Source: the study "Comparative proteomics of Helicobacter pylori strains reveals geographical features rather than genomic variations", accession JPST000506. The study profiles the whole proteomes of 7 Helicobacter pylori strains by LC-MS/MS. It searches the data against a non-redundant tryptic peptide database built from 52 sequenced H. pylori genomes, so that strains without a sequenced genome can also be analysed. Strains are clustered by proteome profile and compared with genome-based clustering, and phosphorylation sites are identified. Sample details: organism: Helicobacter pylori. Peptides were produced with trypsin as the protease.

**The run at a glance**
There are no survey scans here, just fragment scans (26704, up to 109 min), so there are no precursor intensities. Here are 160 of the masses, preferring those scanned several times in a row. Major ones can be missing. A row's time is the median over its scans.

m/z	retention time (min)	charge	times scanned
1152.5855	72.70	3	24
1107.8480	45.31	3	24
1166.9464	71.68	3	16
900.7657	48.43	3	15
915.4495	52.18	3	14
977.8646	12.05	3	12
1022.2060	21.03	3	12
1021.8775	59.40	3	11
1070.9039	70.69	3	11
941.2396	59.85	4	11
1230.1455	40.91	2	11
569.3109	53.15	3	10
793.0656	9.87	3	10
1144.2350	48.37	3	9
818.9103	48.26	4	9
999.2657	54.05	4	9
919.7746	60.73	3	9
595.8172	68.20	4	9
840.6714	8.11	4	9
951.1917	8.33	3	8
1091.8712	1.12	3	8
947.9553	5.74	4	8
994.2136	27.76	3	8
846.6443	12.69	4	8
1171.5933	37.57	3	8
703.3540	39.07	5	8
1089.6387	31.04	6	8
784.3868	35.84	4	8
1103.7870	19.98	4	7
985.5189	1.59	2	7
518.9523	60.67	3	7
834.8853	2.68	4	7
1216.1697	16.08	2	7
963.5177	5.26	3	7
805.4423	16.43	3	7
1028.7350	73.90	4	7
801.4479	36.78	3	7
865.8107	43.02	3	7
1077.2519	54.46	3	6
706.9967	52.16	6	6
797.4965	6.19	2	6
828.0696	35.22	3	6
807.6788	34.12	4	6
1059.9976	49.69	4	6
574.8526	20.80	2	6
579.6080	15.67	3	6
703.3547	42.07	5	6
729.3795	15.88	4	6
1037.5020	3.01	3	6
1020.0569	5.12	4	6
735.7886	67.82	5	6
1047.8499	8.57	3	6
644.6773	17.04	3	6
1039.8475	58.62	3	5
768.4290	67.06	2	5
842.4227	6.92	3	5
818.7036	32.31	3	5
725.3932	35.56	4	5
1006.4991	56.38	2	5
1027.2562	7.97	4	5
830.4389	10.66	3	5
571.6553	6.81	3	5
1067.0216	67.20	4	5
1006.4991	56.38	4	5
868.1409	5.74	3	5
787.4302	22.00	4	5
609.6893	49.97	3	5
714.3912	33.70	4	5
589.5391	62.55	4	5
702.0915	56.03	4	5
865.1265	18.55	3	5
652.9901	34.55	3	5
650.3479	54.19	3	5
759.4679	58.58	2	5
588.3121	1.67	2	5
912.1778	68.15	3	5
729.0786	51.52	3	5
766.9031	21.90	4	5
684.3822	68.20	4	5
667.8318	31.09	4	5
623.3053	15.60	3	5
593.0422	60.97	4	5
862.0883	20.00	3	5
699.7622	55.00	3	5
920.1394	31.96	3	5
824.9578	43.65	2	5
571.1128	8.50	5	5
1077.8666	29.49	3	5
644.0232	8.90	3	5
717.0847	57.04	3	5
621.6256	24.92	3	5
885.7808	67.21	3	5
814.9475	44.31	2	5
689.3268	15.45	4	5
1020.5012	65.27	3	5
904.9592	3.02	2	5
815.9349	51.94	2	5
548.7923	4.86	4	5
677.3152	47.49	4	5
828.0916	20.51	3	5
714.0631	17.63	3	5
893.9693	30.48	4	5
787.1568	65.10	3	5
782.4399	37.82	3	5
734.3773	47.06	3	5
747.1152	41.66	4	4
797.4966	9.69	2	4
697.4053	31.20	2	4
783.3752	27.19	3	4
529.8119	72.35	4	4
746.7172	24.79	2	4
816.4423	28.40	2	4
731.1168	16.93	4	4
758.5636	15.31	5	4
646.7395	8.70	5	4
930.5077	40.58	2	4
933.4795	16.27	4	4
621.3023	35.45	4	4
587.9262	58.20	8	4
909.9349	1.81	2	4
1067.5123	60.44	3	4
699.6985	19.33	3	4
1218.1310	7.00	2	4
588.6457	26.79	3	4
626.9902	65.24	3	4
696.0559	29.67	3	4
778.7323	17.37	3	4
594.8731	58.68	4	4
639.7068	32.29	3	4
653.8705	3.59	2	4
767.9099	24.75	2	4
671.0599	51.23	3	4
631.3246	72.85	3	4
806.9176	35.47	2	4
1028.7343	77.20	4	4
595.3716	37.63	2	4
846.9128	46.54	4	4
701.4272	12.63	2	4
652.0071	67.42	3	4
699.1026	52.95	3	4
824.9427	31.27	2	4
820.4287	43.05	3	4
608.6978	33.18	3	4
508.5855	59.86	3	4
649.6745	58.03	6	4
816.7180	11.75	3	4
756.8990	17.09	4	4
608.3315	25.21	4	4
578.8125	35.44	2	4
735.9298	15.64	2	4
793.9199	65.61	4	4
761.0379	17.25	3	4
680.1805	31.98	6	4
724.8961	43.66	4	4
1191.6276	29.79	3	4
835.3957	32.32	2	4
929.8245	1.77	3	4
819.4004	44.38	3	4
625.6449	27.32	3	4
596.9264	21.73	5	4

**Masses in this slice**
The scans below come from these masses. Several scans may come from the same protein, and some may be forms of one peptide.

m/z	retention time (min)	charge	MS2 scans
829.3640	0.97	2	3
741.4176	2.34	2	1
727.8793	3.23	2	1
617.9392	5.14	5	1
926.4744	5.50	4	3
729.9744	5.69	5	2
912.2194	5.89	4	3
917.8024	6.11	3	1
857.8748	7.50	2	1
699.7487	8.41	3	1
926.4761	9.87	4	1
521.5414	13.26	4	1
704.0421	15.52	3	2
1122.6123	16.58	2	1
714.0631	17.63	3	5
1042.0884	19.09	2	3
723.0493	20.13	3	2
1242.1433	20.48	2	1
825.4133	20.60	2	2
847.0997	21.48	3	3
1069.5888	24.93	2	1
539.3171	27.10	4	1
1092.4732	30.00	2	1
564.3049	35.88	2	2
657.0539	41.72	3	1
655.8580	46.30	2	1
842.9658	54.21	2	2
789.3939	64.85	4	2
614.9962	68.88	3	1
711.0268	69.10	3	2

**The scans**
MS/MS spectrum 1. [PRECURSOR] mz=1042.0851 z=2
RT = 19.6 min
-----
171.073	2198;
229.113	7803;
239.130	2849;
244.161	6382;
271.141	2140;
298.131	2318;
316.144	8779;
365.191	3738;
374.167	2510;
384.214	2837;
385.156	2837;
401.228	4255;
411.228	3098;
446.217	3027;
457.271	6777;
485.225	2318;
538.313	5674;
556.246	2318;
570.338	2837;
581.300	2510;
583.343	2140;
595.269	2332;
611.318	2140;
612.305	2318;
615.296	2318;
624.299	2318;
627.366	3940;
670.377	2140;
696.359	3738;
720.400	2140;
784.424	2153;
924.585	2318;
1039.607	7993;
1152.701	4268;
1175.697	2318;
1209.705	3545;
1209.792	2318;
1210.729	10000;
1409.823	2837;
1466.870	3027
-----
Sequence: IDSISTGSLGLDLALGIGGVPK [0.99]
From: Protein RecA (recA, P42445)
Assignments: 316.14: b3 | 1039.61: y11 | 229.11: b2 | 457.27: y5 | 244.16: y2 | 1152.70: y12 | 627.37: y7 | 1209.71: y13 | 411.23: b4-H2O | 1466.87: y16 | 570.34: y6 | 1409.82: y15 | 298.13: b3-H2O | 924.59: y10 | 784.42: y17^2+

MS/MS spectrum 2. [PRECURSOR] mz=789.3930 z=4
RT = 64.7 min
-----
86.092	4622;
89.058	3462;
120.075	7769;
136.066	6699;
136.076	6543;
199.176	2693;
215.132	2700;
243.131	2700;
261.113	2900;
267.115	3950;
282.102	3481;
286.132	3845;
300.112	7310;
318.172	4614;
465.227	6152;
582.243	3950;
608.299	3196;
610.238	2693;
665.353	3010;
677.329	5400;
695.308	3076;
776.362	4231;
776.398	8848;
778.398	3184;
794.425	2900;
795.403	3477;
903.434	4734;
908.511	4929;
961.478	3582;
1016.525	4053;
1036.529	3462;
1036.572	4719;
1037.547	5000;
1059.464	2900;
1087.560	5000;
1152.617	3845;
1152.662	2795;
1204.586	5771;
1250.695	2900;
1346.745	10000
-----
Sequence: no confident match

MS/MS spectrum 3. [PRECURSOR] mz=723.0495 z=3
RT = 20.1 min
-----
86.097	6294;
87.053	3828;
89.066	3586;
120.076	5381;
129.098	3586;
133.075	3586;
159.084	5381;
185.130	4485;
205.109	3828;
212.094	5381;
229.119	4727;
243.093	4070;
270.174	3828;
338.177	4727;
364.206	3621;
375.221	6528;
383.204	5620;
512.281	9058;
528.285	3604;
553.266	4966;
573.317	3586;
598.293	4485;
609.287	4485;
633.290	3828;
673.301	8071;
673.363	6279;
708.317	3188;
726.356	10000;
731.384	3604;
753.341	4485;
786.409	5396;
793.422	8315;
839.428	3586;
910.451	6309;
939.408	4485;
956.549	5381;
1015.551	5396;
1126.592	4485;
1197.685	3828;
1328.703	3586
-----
Sequence: (cam)-TPGLDGAGIALENYLLHDKI [0.35]; other [0.65]
From: Glucokinase (glk, O25731), if the peptide is right
Assignments: 726.36: b8 | 512.28: y4 | 375.22: y3 | 910.45: b10 | 86.10: imm(L/I) | 1015.55: y8 | 956.55: y18^2+ | 598.29: b6 | 1126.59: y9-H2O | 87.05: imm(N) | 839.43: b9 | 1328.70: y11 | 708.32: b8-H2O

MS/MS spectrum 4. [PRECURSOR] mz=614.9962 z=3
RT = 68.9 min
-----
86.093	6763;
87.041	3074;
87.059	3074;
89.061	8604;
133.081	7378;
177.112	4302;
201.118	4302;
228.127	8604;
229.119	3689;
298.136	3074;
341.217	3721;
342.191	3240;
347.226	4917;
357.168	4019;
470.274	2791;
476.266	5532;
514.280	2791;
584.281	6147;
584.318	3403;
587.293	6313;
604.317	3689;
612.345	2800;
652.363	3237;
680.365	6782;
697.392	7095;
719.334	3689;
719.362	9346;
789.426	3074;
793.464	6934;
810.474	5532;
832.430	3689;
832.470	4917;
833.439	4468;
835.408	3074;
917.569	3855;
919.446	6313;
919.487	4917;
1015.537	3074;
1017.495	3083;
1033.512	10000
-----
Sequence: NLINEKLNNLENNATK as its M+1 isotope [0.80]; other [0.20]
From: Ferrochelatase (hemH, A0A4Y4SKQ3), if the peptide is right
Assignments: 228.13: b2 | 341.22: b3 | 584.32: b5 | 1017.50: y9 | 87.06: a1 | 789.43: y7 | 470.27: b8^2+

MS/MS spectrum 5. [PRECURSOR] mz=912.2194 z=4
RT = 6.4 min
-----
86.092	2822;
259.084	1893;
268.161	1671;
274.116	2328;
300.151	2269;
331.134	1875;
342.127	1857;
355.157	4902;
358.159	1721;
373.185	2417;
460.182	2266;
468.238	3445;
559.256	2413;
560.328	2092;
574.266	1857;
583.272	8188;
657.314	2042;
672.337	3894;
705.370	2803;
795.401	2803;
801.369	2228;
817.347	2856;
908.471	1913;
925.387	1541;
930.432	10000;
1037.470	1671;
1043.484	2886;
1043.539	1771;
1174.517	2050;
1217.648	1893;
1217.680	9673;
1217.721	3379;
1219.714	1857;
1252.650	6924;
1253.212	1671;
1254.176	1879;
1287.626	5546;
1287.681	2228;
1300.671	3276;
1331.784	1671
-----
Sequence: IC(cam)VAEVEEIVPAGELDPDEIHLPGIYVQHIYK [0.90]
From: Succinyl-CoA:3-ketoacid coenzyme A transferase subunit A (scoA, Q9ZLE3)
Assignments: 930.43: b8 | 1217.68: y10 | 583.27: internal PAGELD | 1252.65: y22^2+ | 355.16: internal PAGE | 672.34: b6 | 468.24: internal PAGEL | 1043.48: b9 | 373.19: b3 | 274.12: b2 | 300.15: internal VAE | 460.18: internal C(cam)VAE | 801.37: b7 | 560.33: y4 | 342.13: internal PDE | 358.16: internal EVE | 268.16: internal VPA

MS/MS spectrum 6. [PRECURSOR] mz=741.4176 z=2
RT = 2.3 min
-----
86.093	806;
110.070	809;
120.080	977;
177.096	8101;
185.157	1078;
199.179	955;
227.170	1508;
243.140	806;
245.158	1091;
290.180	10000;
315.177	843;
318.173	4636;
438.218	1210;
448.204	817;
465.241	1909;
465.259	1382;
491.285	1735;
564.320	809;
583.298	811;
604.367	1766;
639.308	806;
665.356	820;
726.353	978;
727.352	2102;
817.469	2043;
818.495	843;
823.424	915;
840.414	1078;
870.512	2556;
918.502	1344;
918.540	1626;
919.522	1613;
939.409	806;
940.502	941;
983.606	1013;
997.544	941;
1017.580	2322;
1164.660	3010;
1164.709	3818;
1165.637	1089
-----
Sequence: LGFFSLAPLEFLK [0.90]
From: Probable peptidoglycan glycosyltransferase FtsW (ftsW, P56096)
Assignments: 290.18: a3 | 318.17: b3 | 1017.58: y9 | 817.47: y7 | 465.24: b4 | 120.08: imm(F) | 665.36: b6 | 86.09: a1

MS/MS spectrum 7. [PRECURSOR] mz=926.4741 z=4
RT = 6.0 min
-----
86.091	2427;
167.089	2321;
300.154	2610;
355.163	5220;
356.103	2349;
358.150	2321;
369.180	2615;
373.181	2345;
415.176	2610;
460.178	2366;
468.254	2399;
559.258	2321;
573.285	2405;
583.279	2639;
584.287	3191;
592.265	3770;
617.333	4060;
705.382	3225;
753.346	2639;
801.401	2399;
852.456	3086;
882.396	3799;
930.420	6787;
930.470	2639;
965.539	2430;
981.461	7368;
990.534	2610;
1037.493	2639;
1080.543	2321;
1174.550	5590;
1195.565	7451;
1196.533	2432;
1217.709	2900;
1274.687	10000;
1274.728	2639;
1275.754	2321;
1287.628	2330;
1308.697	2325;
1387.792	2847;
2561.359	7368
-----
Sequence: IC(cam)VAEVEEIVPAGELDPDEIHLPGIYVQH(cam)IYK [0.35]; other [0.65]
From: Succinyl-CoA:3-ketoacid coenzyme A transferase subunit A (scoA, Q9ZLE3), if the peptide is right
Assignments: 1274.69: y10 | 2561.36: y22 | 930.42: b8 | 355.16: internal PAGE | 617.33: y4 | 1387.79: y11 | 583.28: internal PAGELD | 300.15: internal VAE | 990.53: y7-NH3 | 573.29: b5 | 468.25: internal PAGEL | 801.40: b7 | 373.18: b3

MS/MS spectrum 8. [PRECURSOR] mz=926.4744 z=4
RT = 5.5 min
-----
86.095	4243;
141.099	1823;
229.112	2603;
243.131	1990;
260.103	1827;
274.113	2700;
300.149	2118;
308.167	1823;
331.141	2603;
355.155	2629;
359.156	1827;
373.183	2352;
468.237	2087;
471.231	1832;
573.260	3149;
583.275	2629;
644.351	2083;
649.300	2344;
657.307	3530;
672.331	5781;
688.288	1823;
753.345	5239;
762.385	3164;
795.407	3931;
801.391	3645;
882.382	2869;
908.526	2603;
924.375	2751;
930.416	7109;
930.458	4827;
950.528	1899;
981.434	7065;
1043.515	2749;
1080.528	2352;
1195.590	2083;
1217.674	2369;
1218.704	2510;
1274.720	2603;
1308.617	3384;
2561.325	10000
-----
Sequence: unassigned

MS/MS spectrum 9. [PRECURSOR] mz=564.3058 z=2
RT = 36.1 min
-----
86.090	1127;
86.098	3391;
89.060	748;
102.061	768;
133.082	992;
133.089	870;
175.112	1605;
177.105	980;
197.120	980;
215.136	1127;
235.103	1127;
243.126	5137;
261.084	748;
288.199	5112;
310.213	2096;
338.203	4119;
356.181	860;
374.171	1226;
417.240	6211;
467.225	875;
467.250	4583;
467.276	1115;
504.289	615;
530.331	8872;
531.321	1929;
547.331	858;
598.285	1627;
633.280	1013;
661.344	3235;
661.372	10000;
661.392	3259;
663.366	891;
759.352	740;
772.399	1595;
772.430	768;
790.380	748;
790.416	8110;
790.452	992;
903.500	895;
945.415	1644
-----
Sequence: (pyro)-QLLEMIEIR [0.99]
From: NADH-quinone oxidoreductase subunit M (EC547_04430, A0AB37UZ52)
Assignments: 661.37: y5 | 530.33: y4 | 790.42: y6 | 417.24: y3 | 288.20: y2 | 467.25: b4 | 338.20: b3 | 86.10: imm(L/I) | 310.21: a3 | 598.29: b5 | 175.11: y1 | 772.40: y6-H2O | 374.17: internal LEM | 903.50: y7

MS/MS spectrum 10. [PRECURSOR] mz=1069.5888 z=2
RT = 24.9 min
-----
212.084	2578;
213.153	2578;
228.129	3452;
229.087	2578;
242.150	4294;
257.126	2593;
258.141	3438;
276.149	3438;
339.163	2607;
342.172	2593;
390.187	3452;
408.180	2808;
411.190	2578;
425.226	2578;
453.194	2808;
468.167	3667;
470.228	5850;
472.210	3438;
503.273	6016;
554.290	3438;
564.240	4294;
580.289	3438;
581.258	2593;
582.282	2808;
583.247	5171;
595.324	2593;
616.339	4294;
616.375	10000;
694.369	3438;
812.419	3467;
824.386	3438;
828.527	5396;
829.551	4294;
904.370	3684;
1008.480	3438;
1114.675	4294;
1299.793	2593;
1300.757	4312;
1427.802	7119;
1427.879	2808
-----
Sequence: LQQNNIQGEWVLVLLNEK [0.90]
From: Ribosomal RNA small subunit methyltransferase I (rsmI, A0A7K1P0U8)
Assignments: 616.38: y5 | 1427.80: y12 | 503.27: y4 | 828.53: y7 | 242.15: b2 | 390.19: y3 | 258.14: y2-H2O | 276.15: y2 | 580.29: b5-H2O | 694.37: b6-NH3 | 1008.48: b9-NH3 | 342.17: internal NNI | 581.26: b5-NH3

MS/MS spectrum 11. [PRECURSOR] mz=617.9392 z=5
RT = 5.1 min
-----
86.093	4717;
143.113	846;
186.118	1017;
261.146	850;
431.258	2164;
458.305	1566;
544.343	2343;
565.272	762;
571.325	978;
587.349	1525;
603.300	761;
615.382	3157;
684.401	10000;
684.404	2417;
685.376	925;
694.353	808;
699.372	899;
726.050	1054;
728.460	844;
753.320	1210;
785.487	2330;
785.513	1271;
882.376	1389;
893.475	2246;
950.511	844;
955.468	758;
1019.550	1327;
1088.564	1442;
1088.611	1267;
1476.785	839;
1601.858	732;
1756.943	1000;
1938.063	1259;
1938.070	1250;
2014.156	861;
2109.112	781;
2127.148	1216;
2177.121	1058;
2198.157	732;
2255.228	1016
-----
Sequence: KEQEAILHLVQTHDLVTYGLIPELIGR [0.60]; other [0.40]
From: ATP-dependent Clp protease ATP-binding subunit ClpX (clpX, Q9ZJL8), if the peptide is right
Assignments: 684.40: y6 | 458.31: y4 | 587.35: y5 | 1088.56: b19^2+ | 1938.06: b17-H2O | 726.05: b19^3+ | 699.37: b6

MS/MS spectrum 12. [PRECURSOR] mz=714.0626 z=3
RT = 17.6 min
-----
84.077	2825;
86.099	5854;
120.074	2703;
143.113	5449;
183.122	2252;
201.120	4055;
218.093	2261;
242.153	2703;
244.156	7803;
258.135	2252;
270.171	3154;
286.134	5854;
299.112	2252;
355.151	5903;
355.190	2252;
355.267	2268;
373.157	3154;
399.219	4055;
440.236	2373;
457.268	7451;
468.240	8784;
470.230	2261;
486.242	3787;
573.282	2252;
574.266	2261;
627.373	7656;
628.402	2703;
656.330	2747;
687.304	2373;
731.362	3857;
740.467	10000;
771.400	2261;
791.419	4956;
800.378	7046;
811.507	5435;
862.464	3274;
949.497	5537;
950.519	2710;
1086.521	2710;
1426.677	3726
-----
Sequence: (cam)-IDSISTGSLGLDLALGIGGVPK [0.40]; other [0.60]
From: Protein RecA (recA, P42445), if the peptide is right
Assignments: 740.47: y8 | 468.24: b4-H2O | 244.16: y2 | 627.37: y7 | 457.27: y5 | 800.38: b8-H2O | 355.15: b3-H2O | 86.10: imm(L/I) | 286.13: b2 | 143.11: a1 | 811.51: y9 | 201.12: internal SI | 399.22: internal LGLD | 731.36: b7 | 486.24: b4 | 373.16: b3 | 84.08: imm(K-NH3) | 656.33: b6-H2O | 440.24: y5-NH3 | 258.14: a2 | 573.28: b5

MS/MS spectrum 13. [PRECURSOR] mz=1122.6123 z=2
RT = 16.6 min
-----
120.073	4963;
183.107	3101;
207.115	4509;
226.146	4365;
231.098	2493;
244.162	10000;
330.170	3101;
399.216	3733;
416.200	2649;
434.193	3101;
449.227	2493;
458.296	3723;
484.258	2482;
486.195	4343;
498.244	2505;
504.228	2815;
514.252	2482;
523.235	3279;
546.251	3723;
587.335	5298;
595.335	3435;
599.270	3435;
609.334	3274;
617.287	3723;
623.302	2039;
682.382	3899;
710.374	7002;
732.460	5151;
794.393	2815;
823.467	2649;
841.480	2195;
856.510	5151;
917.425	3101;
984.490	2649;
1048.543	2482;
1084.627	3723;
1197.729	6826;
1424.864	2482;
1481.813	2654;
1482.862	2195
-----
Sequence: LSFTDAQGNIIDLGVIETIPK [0.90]
From: a variant or close relative of HomB (homB, B6RSE4)
Assignments: 244.16: y2 | 1197.73: y11 | 587.34: y5 | 856.51: y8 | 399.22: internal IDLG | 458.30: y4 | 546.25: b5-H2O | 617.29: b6-H2O | 1084.63: y10 | 183.11: b2-H2O | 330.17: b3-H2O | 917.43: b9-NH3 | 1481.81: y14 | 231.10: internal ET | 449.23: b4 | 1424.86: y13

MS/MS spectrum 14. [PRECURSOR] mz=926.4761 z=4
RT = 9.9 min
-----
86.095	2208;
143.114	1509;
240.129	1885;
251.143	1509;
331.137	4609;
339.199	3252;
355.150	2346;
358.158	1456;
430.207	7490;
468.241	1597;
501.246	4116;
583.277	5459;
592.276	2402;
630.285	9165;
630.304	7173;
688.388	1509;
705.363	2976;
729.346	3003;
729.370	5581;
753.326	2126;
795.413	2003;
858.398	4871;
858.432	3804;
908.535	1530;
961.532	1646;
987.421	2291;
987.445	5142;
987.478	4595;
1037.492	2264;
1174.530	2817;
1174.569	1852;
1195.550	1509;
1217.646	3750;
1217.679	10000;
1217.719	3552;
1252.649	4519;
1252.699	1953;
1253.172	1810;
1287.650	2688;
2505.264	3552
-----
Sequence: (cam)-IC(cam)VAEVEEIVPAGELDPDEIHLPGIYVQHIYK [0.40]; other [0.60]
From: Succinyl-CoA:3-ketoacid coenzyme A transferase subunit A (scoA, Q9ZLE3), if the peptide is right
Assignments: 1217.68: y10 | 630.29: b5 | 430.21: b3 | 729.37: b6 | 583.28: internal PAGELD | 987.45: b8 | 858.40: b7 | 331.14: b2 | 1252.65: y22^2+ | 501.25: b4 | 705.36: internal PDEIHL | 592.28: internal PDEIH | 86.10: imm(L/I) | 1253.17: y22^2+ M+1 | 961.53: y16^2+ | 468.24: internal PAGEL | 143.11: a1 | 688.39: y5 | 358.16: internal EVE

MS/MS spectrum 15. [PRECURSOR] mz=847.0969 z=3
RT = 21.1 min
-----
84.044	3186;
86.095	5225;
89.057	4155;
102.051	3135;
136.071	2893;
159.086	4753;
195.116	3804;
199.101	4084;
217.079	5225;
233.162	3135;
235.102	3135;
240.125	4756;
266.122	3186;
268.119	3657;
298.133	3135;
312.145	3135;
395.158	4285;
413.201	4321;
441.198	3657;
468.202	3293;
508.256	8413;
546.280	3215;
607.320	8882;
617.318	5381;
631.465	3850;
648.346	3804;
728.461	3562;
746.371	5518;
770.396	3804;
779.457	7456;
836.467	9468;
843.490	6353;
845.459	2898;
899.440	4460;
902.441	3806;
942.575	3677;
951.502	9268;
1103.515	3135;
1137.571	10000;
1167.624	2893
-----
Sequence: (cam)-AHELVYEWDTPAQVDGILNALK [0.35]; other [0.65]
From: Uncharacterized aminotransferase jhp_0673 (jhp_0673, Q9ZLA7), if the peptide is right
Assignments: 1137.57: y20^2+ | 607.32: b5 | 508.26: b4 | 843.49: y8 | 86.10: imm(L/I) | 899.44: b7 | 395.16: b3 | 770.40: b6 | 942.58: y9 | 441.20: b7-H2O^2+ | 728.46: y7 | 84.04: imm(E-H2O) | 266.12: b2

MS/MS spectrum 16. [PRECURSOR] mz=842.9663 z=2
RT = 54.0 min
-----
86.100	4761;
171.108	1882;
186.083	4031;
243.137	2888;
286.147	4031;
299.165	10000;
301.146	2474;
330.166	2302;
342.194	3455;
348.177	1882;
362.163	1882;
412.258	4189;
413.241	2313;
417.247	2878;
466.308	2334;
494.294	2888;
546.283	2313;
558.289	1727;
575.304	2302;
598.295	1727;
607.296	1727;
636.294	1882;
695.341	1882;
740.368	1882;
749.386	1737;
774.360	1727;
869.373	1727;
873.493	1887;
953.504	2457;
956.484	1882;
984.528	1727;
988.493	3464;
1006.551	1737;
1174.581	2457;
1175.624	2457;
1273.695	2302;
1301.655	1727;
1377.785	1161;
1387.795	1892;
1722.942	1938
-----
Sequence: (cam)-AGILVWDLITEVNGK [0.70]; other [0.30]
From: a variant or close relative of HtrA (htrA, A0A5P6A791), if the peptide is right
Assignments: 299.17: b3 | 412.26: b4 | 186.08: b2 | 988.49: y9 | 342.19: internal DLI | 417.25: y4 | 301.15: y3-NH3 | 1174.58: y10 | 546.28: y5 | 330.17: internal TEV | 1273.70: y11 | 873.49: y8

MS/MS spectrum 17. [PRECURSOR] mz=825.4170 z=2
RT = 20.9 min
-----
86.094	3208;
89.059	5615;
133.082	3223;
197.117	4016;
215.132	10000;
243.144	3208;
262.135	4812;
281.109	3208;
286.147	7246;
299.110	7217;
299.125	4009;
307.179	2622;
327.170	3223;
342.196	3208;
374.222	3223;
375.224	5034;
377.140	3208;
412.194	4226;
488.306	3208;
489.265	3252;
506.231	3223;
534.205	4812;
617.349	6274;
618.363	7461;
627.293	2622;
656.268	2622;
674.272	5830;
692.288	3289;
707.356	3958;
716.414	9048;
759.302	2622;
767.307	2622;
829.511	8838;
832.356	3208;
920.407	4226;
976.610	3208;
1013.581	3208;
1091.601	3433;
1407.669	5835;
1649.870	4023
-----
Sequence: EISN(deam)NDFLVEILDK [0.75]; EISNN(deam)DFLVEILDK [0.20]
From: UDP-glucose 4-epimerase (galE, A0A7K1P1I9)
Assignments (first sequence): 215.13: a2 | 716.41: y6 | 829.51: y7 | 617.35: y5 | 1407.67: y12 | 674.27: b6 | 375.22: y3 | 262.14: y2 | 1091.60: y9 | 489.27: internal FLVE | 86.09: imm(L/I) | 342.20: internal LVE | 377.14: internal NDF | 488.31: y4 | 976.61: y8 | 656.27: b6-H2O

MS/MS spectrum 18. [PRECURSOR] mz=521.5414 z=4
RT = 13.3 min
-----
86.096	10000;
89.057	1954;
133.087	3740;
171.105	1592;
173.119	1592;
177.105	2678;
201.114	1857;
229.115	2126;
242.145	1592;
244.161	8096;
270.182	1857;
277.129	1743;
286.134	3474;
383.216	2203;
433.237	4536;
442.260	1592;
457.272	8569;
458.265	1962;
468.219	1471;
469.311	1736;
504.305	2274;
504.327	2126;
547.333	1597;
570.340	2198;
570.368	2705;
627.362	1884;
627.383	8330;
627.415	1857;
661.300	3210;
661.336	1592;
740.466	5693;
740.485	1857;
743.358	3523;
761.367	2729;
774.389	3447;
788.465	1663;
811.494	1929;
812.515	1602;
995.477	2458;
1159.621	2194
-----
The same neutral mass as scan 1, in a different charge state, but 6 min earlier. Recurring here: that scan's b2, y2 and y5.
Sequence: IDSISTGSLGLDLALGIGGVPK [0.90]
From: Protein RecA (recA, P42445)
Assignments: 86.10: imm(L/I) | 457.27: y5 | 627.38: y7 | 244.16: y2 | 740.47: y8 | 743.36: b8-H2O | 286.13: internal GLD | 761.37: b8 | 570.37: y6 | 383.22: y4-NH3 | 1159.62: b12 | 229.12: b2 | 811.49: y9 | 242.15: internal ALG

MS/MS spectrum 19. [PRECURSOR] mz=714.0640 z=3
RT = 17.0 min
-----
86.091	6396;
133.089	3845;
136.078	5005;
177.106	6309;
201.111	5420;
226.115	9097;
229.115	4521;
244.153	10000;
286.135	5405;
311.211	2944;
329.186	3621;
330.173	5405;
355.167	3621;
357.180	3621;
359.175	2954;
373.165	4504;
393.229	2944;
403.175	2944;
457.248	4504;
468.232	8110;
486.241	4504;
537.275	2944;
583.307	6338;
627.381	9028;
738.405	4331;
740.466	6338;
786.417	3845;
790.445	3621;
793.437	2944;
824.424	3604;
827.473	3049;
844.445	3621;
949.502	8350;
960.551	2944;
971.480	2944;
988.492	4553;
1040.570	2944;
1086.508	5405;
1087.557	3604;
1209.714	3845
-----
Sequence: (cam)-IDSISTGSLGLDLALGIGGVPK [0.40]; other [0.60]
From: Protein RecA (recA, P42445), if the peptide is right
Assignments: 627.38: y7 | 468.23: b4-H2O | 740.47: y8 | 286.14: b2 | 988.49: b10 | 373.17: b3 | 486.24: b4 | 1209.71: y13 | 355.17: b3-H2O | 403.18: internal DSIS

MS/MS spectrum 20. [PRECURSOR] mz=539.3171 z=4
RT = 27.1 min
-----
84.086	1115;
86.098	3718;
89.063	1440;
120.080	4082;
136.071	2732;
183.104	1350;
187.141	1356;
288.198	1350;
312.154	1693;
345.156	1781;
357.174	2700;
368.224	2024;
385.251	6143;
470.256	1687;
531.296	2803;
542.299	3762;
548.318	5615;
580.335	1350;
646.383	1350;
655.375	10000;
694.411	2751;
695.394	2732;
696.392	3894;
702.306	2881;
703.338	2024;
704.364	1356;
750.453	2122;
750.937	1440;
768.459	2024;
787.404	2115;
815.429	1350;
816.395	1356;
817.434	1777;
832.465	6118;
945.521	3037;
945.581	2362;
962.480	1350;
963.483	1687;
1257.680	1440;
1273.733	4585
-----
Sequence: (cam)-KLNEIILNTILSTLNNRK [0.30]; K(cam)LNEIILNTILSTLNNRK [0.05]; other [0.65]
From: Ferrochelatase (hemH, A0A4Y4SKQ3), if the peptide is right
Assignments (first sequence): 655.38: b5 | 385.25: a3 | 832.47: y7 | 1273.73: y11 | 696.39: b12-H2O^2+ | 542.30: b4 | 86.10: imm(L/I) | 945.52: y8 | 531.30: y4 | 357.17: internal LNE | 750.45: y13^2+ | 768.46: b6 | 470.26: internal LNEI | 580.34: y10^2+ | 815.43: y7-NH3

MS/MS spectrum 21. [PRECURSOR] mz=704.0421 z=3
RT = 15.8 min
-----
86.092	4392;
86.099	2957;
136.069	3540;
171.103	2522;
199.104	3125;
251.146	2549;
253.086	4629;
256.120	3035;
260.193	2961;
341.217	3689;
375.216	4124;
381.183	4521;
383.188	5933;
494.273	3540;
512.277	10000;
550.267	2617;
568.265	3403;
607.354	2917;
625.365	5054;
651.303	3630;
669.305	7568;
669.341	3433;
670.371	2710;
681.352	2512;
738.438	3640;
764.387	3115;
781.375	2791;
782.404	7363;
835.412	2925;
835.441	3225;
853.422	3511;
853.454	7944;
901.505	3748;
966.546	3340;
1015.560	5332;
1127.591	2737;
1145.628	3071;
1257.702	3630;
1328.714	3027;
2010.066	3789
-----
Sequence: TPGLDGAGIALENYLLHDKI [0.99]
From: Glucokinase (glk, O25731)
Assignments: 512.28: y4 | 853.45: b10 | 669.31: b8 | 782.40: b9 | 383.19: internal PGLD | 1015.56: y8 | 625.37: y5 | 253.09: internal HD | 381.18: internal HDK | 375.22: y3 | 901.51: y7 | 738.44: y6 | 651.30: b8-H2O | 1257.70: y10 | 494.27: y4-H2O | 966.55: b11 | 835.44: b10-H2O | 199.10: b2 | 764.39: b9-H2O | 256.12: b3 | 1328.71: y11 | 260.19: y2 | 86.10: imm(L/I) | 607.35: y5-H2O | 1127.59: y9-NH3 | 251.15: internal LH

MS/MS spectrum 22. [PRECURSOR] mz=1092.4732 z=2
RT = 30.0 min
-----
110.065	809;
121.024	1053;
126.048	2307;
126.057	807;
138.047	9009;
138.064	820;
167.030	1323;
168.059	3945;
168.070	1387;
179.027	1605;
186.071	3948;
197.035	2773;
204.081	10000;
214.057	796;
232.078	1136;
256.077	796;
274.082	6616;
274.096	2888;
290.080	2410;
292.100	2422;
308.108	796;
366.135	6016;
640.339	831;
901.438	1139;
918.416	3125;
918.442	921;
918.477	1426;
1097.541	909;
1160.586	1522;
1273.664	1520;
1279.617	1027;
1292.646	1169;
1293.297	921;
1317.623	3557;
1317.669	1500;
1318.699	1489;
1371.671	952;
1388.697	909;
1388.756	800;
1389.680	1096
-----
Sequence: not identified

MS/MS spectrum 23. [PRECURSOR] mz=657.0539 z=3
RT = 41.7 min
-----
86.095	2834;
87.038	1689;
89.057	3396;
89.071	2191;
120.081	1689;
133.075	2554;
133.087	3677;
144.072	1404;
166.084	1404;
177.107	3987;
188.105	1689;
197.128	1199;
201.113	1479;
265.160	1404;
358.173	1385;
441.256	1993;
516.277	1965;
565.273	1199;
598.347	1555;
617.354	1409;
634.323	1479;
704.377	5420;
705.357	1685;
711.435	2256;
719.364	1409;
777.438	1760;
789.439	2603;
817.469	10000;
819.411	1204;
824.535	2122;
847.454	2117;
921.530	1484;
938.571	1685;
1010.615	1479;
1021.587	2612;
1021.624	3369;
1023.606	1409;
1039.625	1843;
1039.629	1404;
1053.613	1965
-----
Sequence: KLNEIILNTILSTLNNR [0.99]
From: Ferrochelatase (hemH, A0A4Y4SKQ3)
Assignments: 817.47: y7 | 704.38: y6 | 86.10: imm(L/I) | 1021.59: b9-H2O | 711.44: b6 | 824.54: b7 | 516.28: y4 | 1039.63: b9 | 938.57: b8 | 598.35: b5 | 921.53: b8-NH3 | 617.35: y5

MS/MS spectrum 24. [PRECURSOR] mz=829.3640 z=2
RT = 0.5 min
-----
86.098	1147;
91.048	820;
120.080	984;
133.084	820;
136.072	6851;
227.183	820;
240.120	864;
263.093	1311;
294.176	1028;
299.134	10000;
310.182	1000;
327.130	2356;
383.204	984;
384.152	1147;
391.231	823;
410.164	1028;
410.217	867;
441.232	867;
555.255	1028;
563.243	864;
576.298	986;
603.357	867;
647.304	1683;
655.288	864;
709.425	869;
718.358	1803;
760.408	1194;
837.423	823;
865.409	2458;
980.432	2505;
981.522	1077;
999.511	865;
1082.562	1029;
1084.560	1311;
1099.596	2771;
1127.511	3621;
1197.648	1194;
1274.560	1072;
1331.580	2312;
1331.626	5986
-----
Sequence: YYGFFDFASSYYK [0.99]
From: Uncharacterized protein (BIZ48_00040, A0A086RS75)
Assignments: 299.13: a2 | 136.07: a1 | 1127.51: y9 | 980.43: y8 | 865.41: y7 | 327.13: b2 | 1331.58: y11 | 718.36: y6 | 647.30: y5 | 384.15: b3 | 1274.56: y10 | 410.16: internal FFD | 555.26: y9-H2O^2+ | 310.18: y2 | 120.08: imm(F)

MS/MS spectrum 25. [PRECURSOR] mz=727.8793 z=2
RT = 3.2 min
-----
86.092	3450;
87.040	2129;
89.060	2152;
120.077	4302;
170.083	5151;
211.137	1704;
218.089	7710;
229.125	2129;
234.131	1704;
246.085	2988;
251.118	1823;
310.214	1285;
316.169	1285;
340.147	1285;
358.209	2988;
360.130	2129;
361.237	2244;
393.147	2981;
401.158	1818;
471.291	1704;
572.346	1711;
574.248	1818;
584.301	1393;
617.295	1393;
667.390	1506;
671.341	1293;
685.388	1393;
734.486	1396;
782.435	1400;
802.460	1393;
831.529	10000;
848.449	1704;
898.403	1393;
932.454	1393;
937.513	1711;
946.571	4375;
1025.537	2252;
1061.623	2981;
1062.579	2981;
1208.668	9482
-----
Sequence: NMFDDPFILTIK as its M+1 isotope [0.99]
From: Ferrochelatase (hemH, A0A4Y4SKQ3)
Assignments: 831.53: y7 | 1208.67: y10 | 218.09: a2 | 946.57: y8 | 246.09: b2 | 358.21: internal PFI | 393.15: b3 | 1061.62: y9 | 361.24: y3 | 572.35: internal PFILT | 471.29: internal PFIL | 734.49: y6

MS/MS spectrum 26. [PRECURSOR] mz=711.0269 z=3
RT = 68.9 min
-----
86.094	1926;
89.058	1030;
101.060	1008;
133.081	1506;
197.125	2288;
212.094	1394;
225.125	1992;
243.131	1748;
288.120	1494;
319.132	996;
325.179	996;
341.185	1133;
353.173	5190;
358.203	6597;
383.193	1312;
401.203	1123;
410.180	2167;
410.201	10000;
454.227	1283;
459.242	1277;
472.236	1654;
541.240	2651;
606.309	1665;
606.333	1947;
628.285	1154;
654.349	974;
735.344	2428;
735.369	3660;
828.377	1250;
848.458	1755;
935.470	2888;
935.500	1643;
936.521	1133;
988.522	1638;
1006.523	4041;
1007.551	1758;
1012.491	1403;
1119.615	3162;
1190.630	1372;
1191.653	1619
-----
Sequence: (pyro)-QIQGMSAELAIASLEFTPNK [0.99]
From: a variant or close relative of Large ribosomal subunit protein uL22 (rplV, P56047)
Assignments: 410.20: b4 | 358.20: y3 | 353.17: b3 | 1006.52: y9 | 735.37: y6 | 1119.62: y10 | 935.47: y8 | 541.24: b5 | 197.13: a2 | 225.13: b2 | 606.33: y5 | 86.09: imm(L/I) | 848.46: y7 | 243.13: internal EL | 988.52: y9-H2O | 288.12: internal SAE | 1012.49: b10 | 1190.63: y11 | 459.24: y4 | 828.38: b8 | 628.29: b6 | 341.19: y3-NH3 | 401.20: internal SAEL | 325.18: a3

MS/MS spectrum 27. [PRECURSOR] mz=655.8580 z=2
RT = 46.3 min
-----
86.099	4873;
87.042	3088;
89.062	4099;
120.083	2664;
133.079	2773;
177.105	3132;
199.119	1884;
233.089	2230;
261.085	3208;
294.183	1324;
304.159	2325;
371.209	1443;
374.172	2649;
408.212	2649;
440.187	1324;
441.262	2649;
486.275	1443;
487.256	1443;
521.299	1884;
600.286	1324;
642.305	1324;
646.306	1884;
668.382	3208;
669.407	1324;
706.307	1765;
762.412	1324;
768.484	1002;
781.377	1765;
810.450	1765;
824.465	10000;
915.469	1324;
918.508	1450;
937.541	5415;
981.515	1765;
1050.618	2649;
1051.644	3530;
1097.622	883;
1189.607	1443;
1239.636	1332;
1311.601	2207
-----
Sequence: EMLLGVFLNFK [0.99]
From: Nicotinamide-nucleotide amidohydrolase family protein (HG562_04805, A0AAE7P4F7)
Assignments: 824.47: y7 | 937.54: y8 | 86.10: imm(L/I) | 261.09: b2 | 668.38: y5 | 120.08: imm(F) | 374.17: b3 | 408.21: y3 | 1050.62: y9 | 304.16: internal GVF | 233.09: a2 | 521.30: y4 | 487.26: b4 | 294.18: y2

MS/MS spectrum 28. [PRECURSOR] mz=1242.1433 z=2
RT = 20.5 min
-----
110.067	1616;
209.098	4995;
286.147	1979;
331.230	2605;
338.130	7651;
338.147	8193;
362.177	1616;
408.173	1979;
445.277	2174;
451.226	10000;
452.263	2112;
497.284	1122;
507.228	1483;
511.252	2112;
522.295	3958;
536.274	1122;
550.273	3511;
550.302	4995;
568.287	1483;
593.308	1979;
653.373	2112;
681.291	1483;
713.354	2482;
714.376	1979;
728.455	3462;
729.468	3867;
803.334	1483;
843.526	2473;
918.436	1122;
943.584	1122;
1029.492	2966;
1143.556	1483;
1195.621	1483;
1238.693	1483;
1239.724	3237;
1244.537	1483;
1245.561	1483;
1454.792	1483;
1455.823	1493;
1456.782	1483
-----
Sequence: AHELVYEWDTPAQVDGILNALK as its M+1 isotope [0.65]; AHELVYEWDTPAKVDGILNALK as its M+1 isotope [0.30]
From: Uncharacterized aminotransferase jhp_0673 (jhp_0673, Q9ZLA7), if the peptide is right
Assignments (first sequence): 451.23: b4 | 338.15: b3 | 209.10: b2 | 550.30: b5 | 522.30: a5 | 729.47: y7 M+1 | 728.46: y7 | 331.23: y3 | 713.35: b6 | 843.53: y8 | 445.28: y4 | 511.25: internal PAQVD | 1143.56: b9 | 1238.69: y12 | 1244.54: b10 | 1245.56: b10 M+1 | 1454.79: y14

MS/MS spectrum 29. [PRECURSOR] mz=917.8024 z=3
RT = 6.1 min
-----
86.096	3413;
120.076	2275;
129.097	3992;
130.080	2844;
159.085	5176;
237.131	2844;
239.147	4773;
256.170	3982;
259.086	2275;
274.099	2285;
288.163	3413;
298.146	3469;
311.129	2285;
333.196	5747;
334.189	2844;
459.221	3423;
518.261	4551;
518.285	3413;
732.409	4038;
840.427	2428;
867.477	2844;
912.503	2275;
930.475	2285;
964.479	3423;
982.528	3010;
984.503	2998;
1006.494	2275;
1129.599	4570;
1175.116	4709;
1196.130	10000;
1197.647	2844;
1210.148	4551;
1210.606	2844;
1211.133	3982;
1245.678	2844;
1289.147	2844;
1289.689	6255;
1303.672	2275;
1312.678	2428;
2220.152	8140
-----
Sequence: VRFDTLYSFIYSPRPFTEAGAWK [0.90]
From: tRNA-2-methylthio-N(6)-dimethylallyladenosine synthase (miaB, P56131)
Assignments: 2220.15: b18 | 333.20: y2 | 239.15: b2-NH3 | 1175.12: y20^2+ | 1129.60: b9 | 518.26: b4 | 1210.15: b21^2+ | 732.41: b6 | 256.17: b2 | 964.48: b8-H2O | 86.10: imm(L/I) | 982.53: b8 | 120.08: b2-NH3^2+ | 1006.49: y9

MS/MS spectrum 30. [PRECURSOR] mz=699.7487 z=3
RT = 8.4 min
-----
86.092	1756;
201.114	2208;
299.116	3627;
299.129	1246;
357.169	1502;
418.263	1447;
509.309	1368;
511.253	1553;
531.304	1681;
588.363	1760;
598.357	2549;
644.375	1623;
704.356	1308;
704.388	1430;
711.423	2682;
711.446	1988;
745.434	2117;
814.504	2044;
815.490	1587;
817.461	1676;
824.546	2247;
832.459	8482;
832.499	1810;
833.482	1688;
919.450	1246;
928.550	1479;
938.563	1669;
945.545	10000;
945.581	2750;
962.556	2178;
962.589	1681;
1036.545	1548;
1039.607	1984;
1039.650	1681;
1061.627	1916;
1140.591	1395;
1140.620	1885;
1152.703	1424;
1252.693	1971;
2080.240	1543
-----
Against scan 23, this peptide measures about 128.08 Da heavier. Shared peaks include that scan's b5, b6, b7, b8 and b9. Shifted by that mass: scan 23's y4 to 644.38 (y5 here), y5 to 745.43 (y6 here), y6 to 832.46 (y7 here), y7 to 945.55 (y8 here).
Sequence: KLNEIILNTILSTLNNRK [0.99]
From: Ferrochelatase (hemH, A0A4Y4SKQ3)
Assignments: 945.55: y8 | 832.46: y7 | 598.36: b5 | 824.55: b7 | 745.43: y6 | 711.45: b6 | 1039.61: b9 | 832.50: b15-NH3^2+ | 531.30: y4 | 938.56: b8 | 644.38: y5 | 928.55: y16^2+ | 1152.70: b10

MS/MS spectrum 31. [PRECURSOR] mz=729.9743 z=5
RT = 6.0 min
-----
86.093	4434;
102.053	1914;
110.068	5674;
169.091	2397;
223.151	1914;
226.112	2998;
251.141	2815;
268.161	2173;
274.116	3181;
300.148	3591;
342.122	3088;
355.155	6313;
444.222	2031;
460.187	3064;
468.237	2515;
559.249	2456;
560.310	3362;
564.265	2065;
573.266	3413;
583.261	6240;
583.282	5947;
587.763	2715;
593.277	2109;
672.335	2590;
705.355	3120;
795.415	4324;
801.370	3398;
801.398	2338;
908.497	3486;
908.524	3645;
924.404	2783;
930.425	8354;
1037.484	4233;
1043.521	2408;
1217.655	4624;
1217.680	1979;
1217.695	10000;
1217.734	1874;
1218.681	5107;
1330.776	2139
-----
The same neutral mass as scan 5, in a different charge state and at about the same time. The peaks in common include that scan's b2, b6, b7, b8 and y10.
Sequence: IC(cam)VAEVEEIVPAGELDPDEIHLPGIYVQHIYK [0.90]
From: Succinyl-CoA:3-ketoacid coenzyme A transferase subunit A (scoA, Q9ZLE3)
Assignments: 930.43: b8 | 355.16: internal PAGE | 583.26: internal PAGELD | 110.07: imm(H) | 86.09: a1 | 300.15: internal VAE | 573.27: b5 | 801.37: b7 | 560.31: y4 | 274.12: b2 | 705.36: internal PDEIHL | 342.12: internal PDE | 460.19: internal C(cam)VAE | 672.34: b6 | 468.24: internal PAGEL | 1043.52: b9 | 268.16: internal VPA | 1330.78: y11 | 444.22: b4 | 1217.68: y10 | 102.05: imm(E)

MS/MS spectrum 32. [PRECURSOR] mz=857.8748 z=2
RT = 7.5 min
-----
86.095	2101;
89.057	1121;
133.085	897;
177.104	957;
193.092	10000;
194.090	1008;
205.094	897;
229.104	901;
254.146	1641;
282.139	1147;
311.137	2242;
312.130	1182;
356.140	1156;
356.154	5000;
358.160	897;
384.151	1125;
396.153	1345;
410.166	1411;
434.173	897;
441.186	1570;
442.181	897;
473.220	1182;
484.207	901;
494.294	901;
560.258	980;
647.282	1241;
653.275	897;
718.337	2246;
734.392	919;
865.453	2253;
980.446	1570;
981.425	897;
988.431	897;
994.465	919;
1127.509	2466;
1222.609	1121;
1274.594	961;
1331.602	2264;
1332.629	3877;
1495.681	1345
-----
Relative to scan 24, the neutral mass is about 57.02 Da heavier. Recurring here: that scan's y8, y9 and y11. Shifted by that mass: scan 24's b2 to 384.15.
Sequence: (cam)-YYGFFDFASSYYK [0.70]; other [0.30]
From: Uncharacterized protein (BIZ48_00040, A0A086RS75), if the peptide is right
Assignments: 193.09: a1 | 356.15: a2 | 1127.51: y9 | 1331.60: y11 | 718.34: y6 | 441.19: b3 | 980.45: y8 | 647.28: y5 | 384.15: b2 | 560.26: y4 | 1274.59: y10 | 177.10: internal GF-CO | 205.09: internal GF

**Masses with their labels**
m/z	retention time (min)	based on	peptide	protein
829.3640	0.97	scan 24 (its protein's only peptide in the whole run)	YYGFFDFASSYYK	Uncharacterized protein (A0A086RS75) (rests on one peptide)
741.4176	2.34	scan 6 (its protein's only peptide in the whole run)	LGFFSLAPLEFLK	ftsW (rests on one peptide)
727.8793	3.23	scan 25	NMFDDPFILTIK as its M+1 isotope	hemH
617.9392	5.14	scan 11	KEQEAILHLVQTHDLVTYGLIPELIGR (uncertain)	clpX, if the peptide is right
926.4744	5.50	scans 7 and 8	IC(cam)VAEVEEIVPAGELDPDEIHLPGIYVQH(cam)IYK (only a guess)	scoA, if the peptide is right
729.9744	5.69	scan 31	IC(cam)VAEVEEIVPAGELDPDEIHLPGIYVQHIYK	scoA
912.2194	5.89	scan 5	IC(cam)VAEVEEIVPAGELDPDEIHLPGIYVQHIYK	scoA
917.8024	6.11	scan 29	VRFDTLYSFIYSPRPFTEAGAWK	miaB
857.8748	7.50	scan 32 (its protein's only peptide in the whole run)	(cam)-YYGFFDFASSYYK (uncertain)	Uncharacterized protein (A0A086RS75), if the peptide is right (rests on one peptide)
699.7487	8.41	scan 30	KLNEIILNTILSTLNNRK	hemH
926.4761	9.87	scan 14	(cam)-IC(cam)VAEVEEIVPAGELDPDEIHLPGIYVQHIYK (only a guess)	scoA, if the peptide is right
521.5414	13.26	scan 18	IDSISTGSLGLDLALGIGGVPK	recA
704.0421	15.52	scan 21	TPGLDGAGIALENYLLHDKI	glk
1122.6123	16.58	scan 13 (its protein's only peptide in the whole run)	LSFTDAQGNIIDLGVIETIPK	a variant or close relative of homB (rests on one peptide)
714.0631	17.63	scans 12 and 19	(cam)-IDSISTGSLGLDLALGIGGVPK (only a guess)	recA, if the peptide is right
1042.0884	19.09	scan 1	IDSISTGSLGLDLALGIGGVPK	recA
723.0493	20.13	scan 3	(cam)-TPGLDGAGIALENYLLHDKI (only a guess)	glk, if the peptide is right
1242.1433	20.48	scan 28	AHELVYEWDTPAQVDGILNALK as its M+1 isotope (uncertain)	jhp_0673, if the peptide is right
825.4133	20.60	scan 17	EISN(deam)NDFLVEILDK (site uncertain)	galE
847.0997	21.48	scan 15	(cam)-AHELVYEWDTPAQVDGILNALK (only a guess)	jhp_0673, if the peptide is right
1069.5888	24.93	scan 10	LQQNNIQGEWVLVLLNEK	rsmI
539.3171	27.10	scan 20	(cam)-KLNEIILNTILSTLNNRK (only a guess)	hemH, if the peptide is right
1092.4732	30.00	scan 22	unlabelled	-
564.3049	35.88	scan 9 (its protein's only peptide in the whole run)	(pyro)-QLLEMIEIR	NADH-quinone oxidoreductase subunit M (A0AB37UZ52) (rests on one peptide)
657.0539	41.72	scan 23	KLNEIILNTILSTLNNR	hemH
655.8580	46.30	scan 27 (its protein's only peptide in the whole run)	EMLLGVFLNFK	Nicotinamide-nucleotide amidohydrolase family protein (A0AAE7P4F7) (rests on one peptide)
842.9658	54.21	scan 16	(cam)-AGILVWDLITEVNGK (uncertain)	a variant or close relative of htrA, if the peptide is right
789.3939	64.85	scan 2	unlabelled	-
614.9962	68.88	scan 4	NLINEKLNNLENNATK as its M+1 isotope (uncertain)	hemH, if the peptide is right
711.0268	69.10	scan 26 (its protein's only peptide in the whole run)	(pyro)-QIQGMSAELAIASLEFTPNK	a variant or close relative of rplV (rests on one peptide)

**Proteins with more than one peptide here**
- Scans 23, 25 and 30: 3 peptides of Ferrochelatase (hemH, A0A4Y4SKQ3). These scans cover residues 43-54 and 179-196 of its 335 residues. Scans 4 and 20 may belong here too.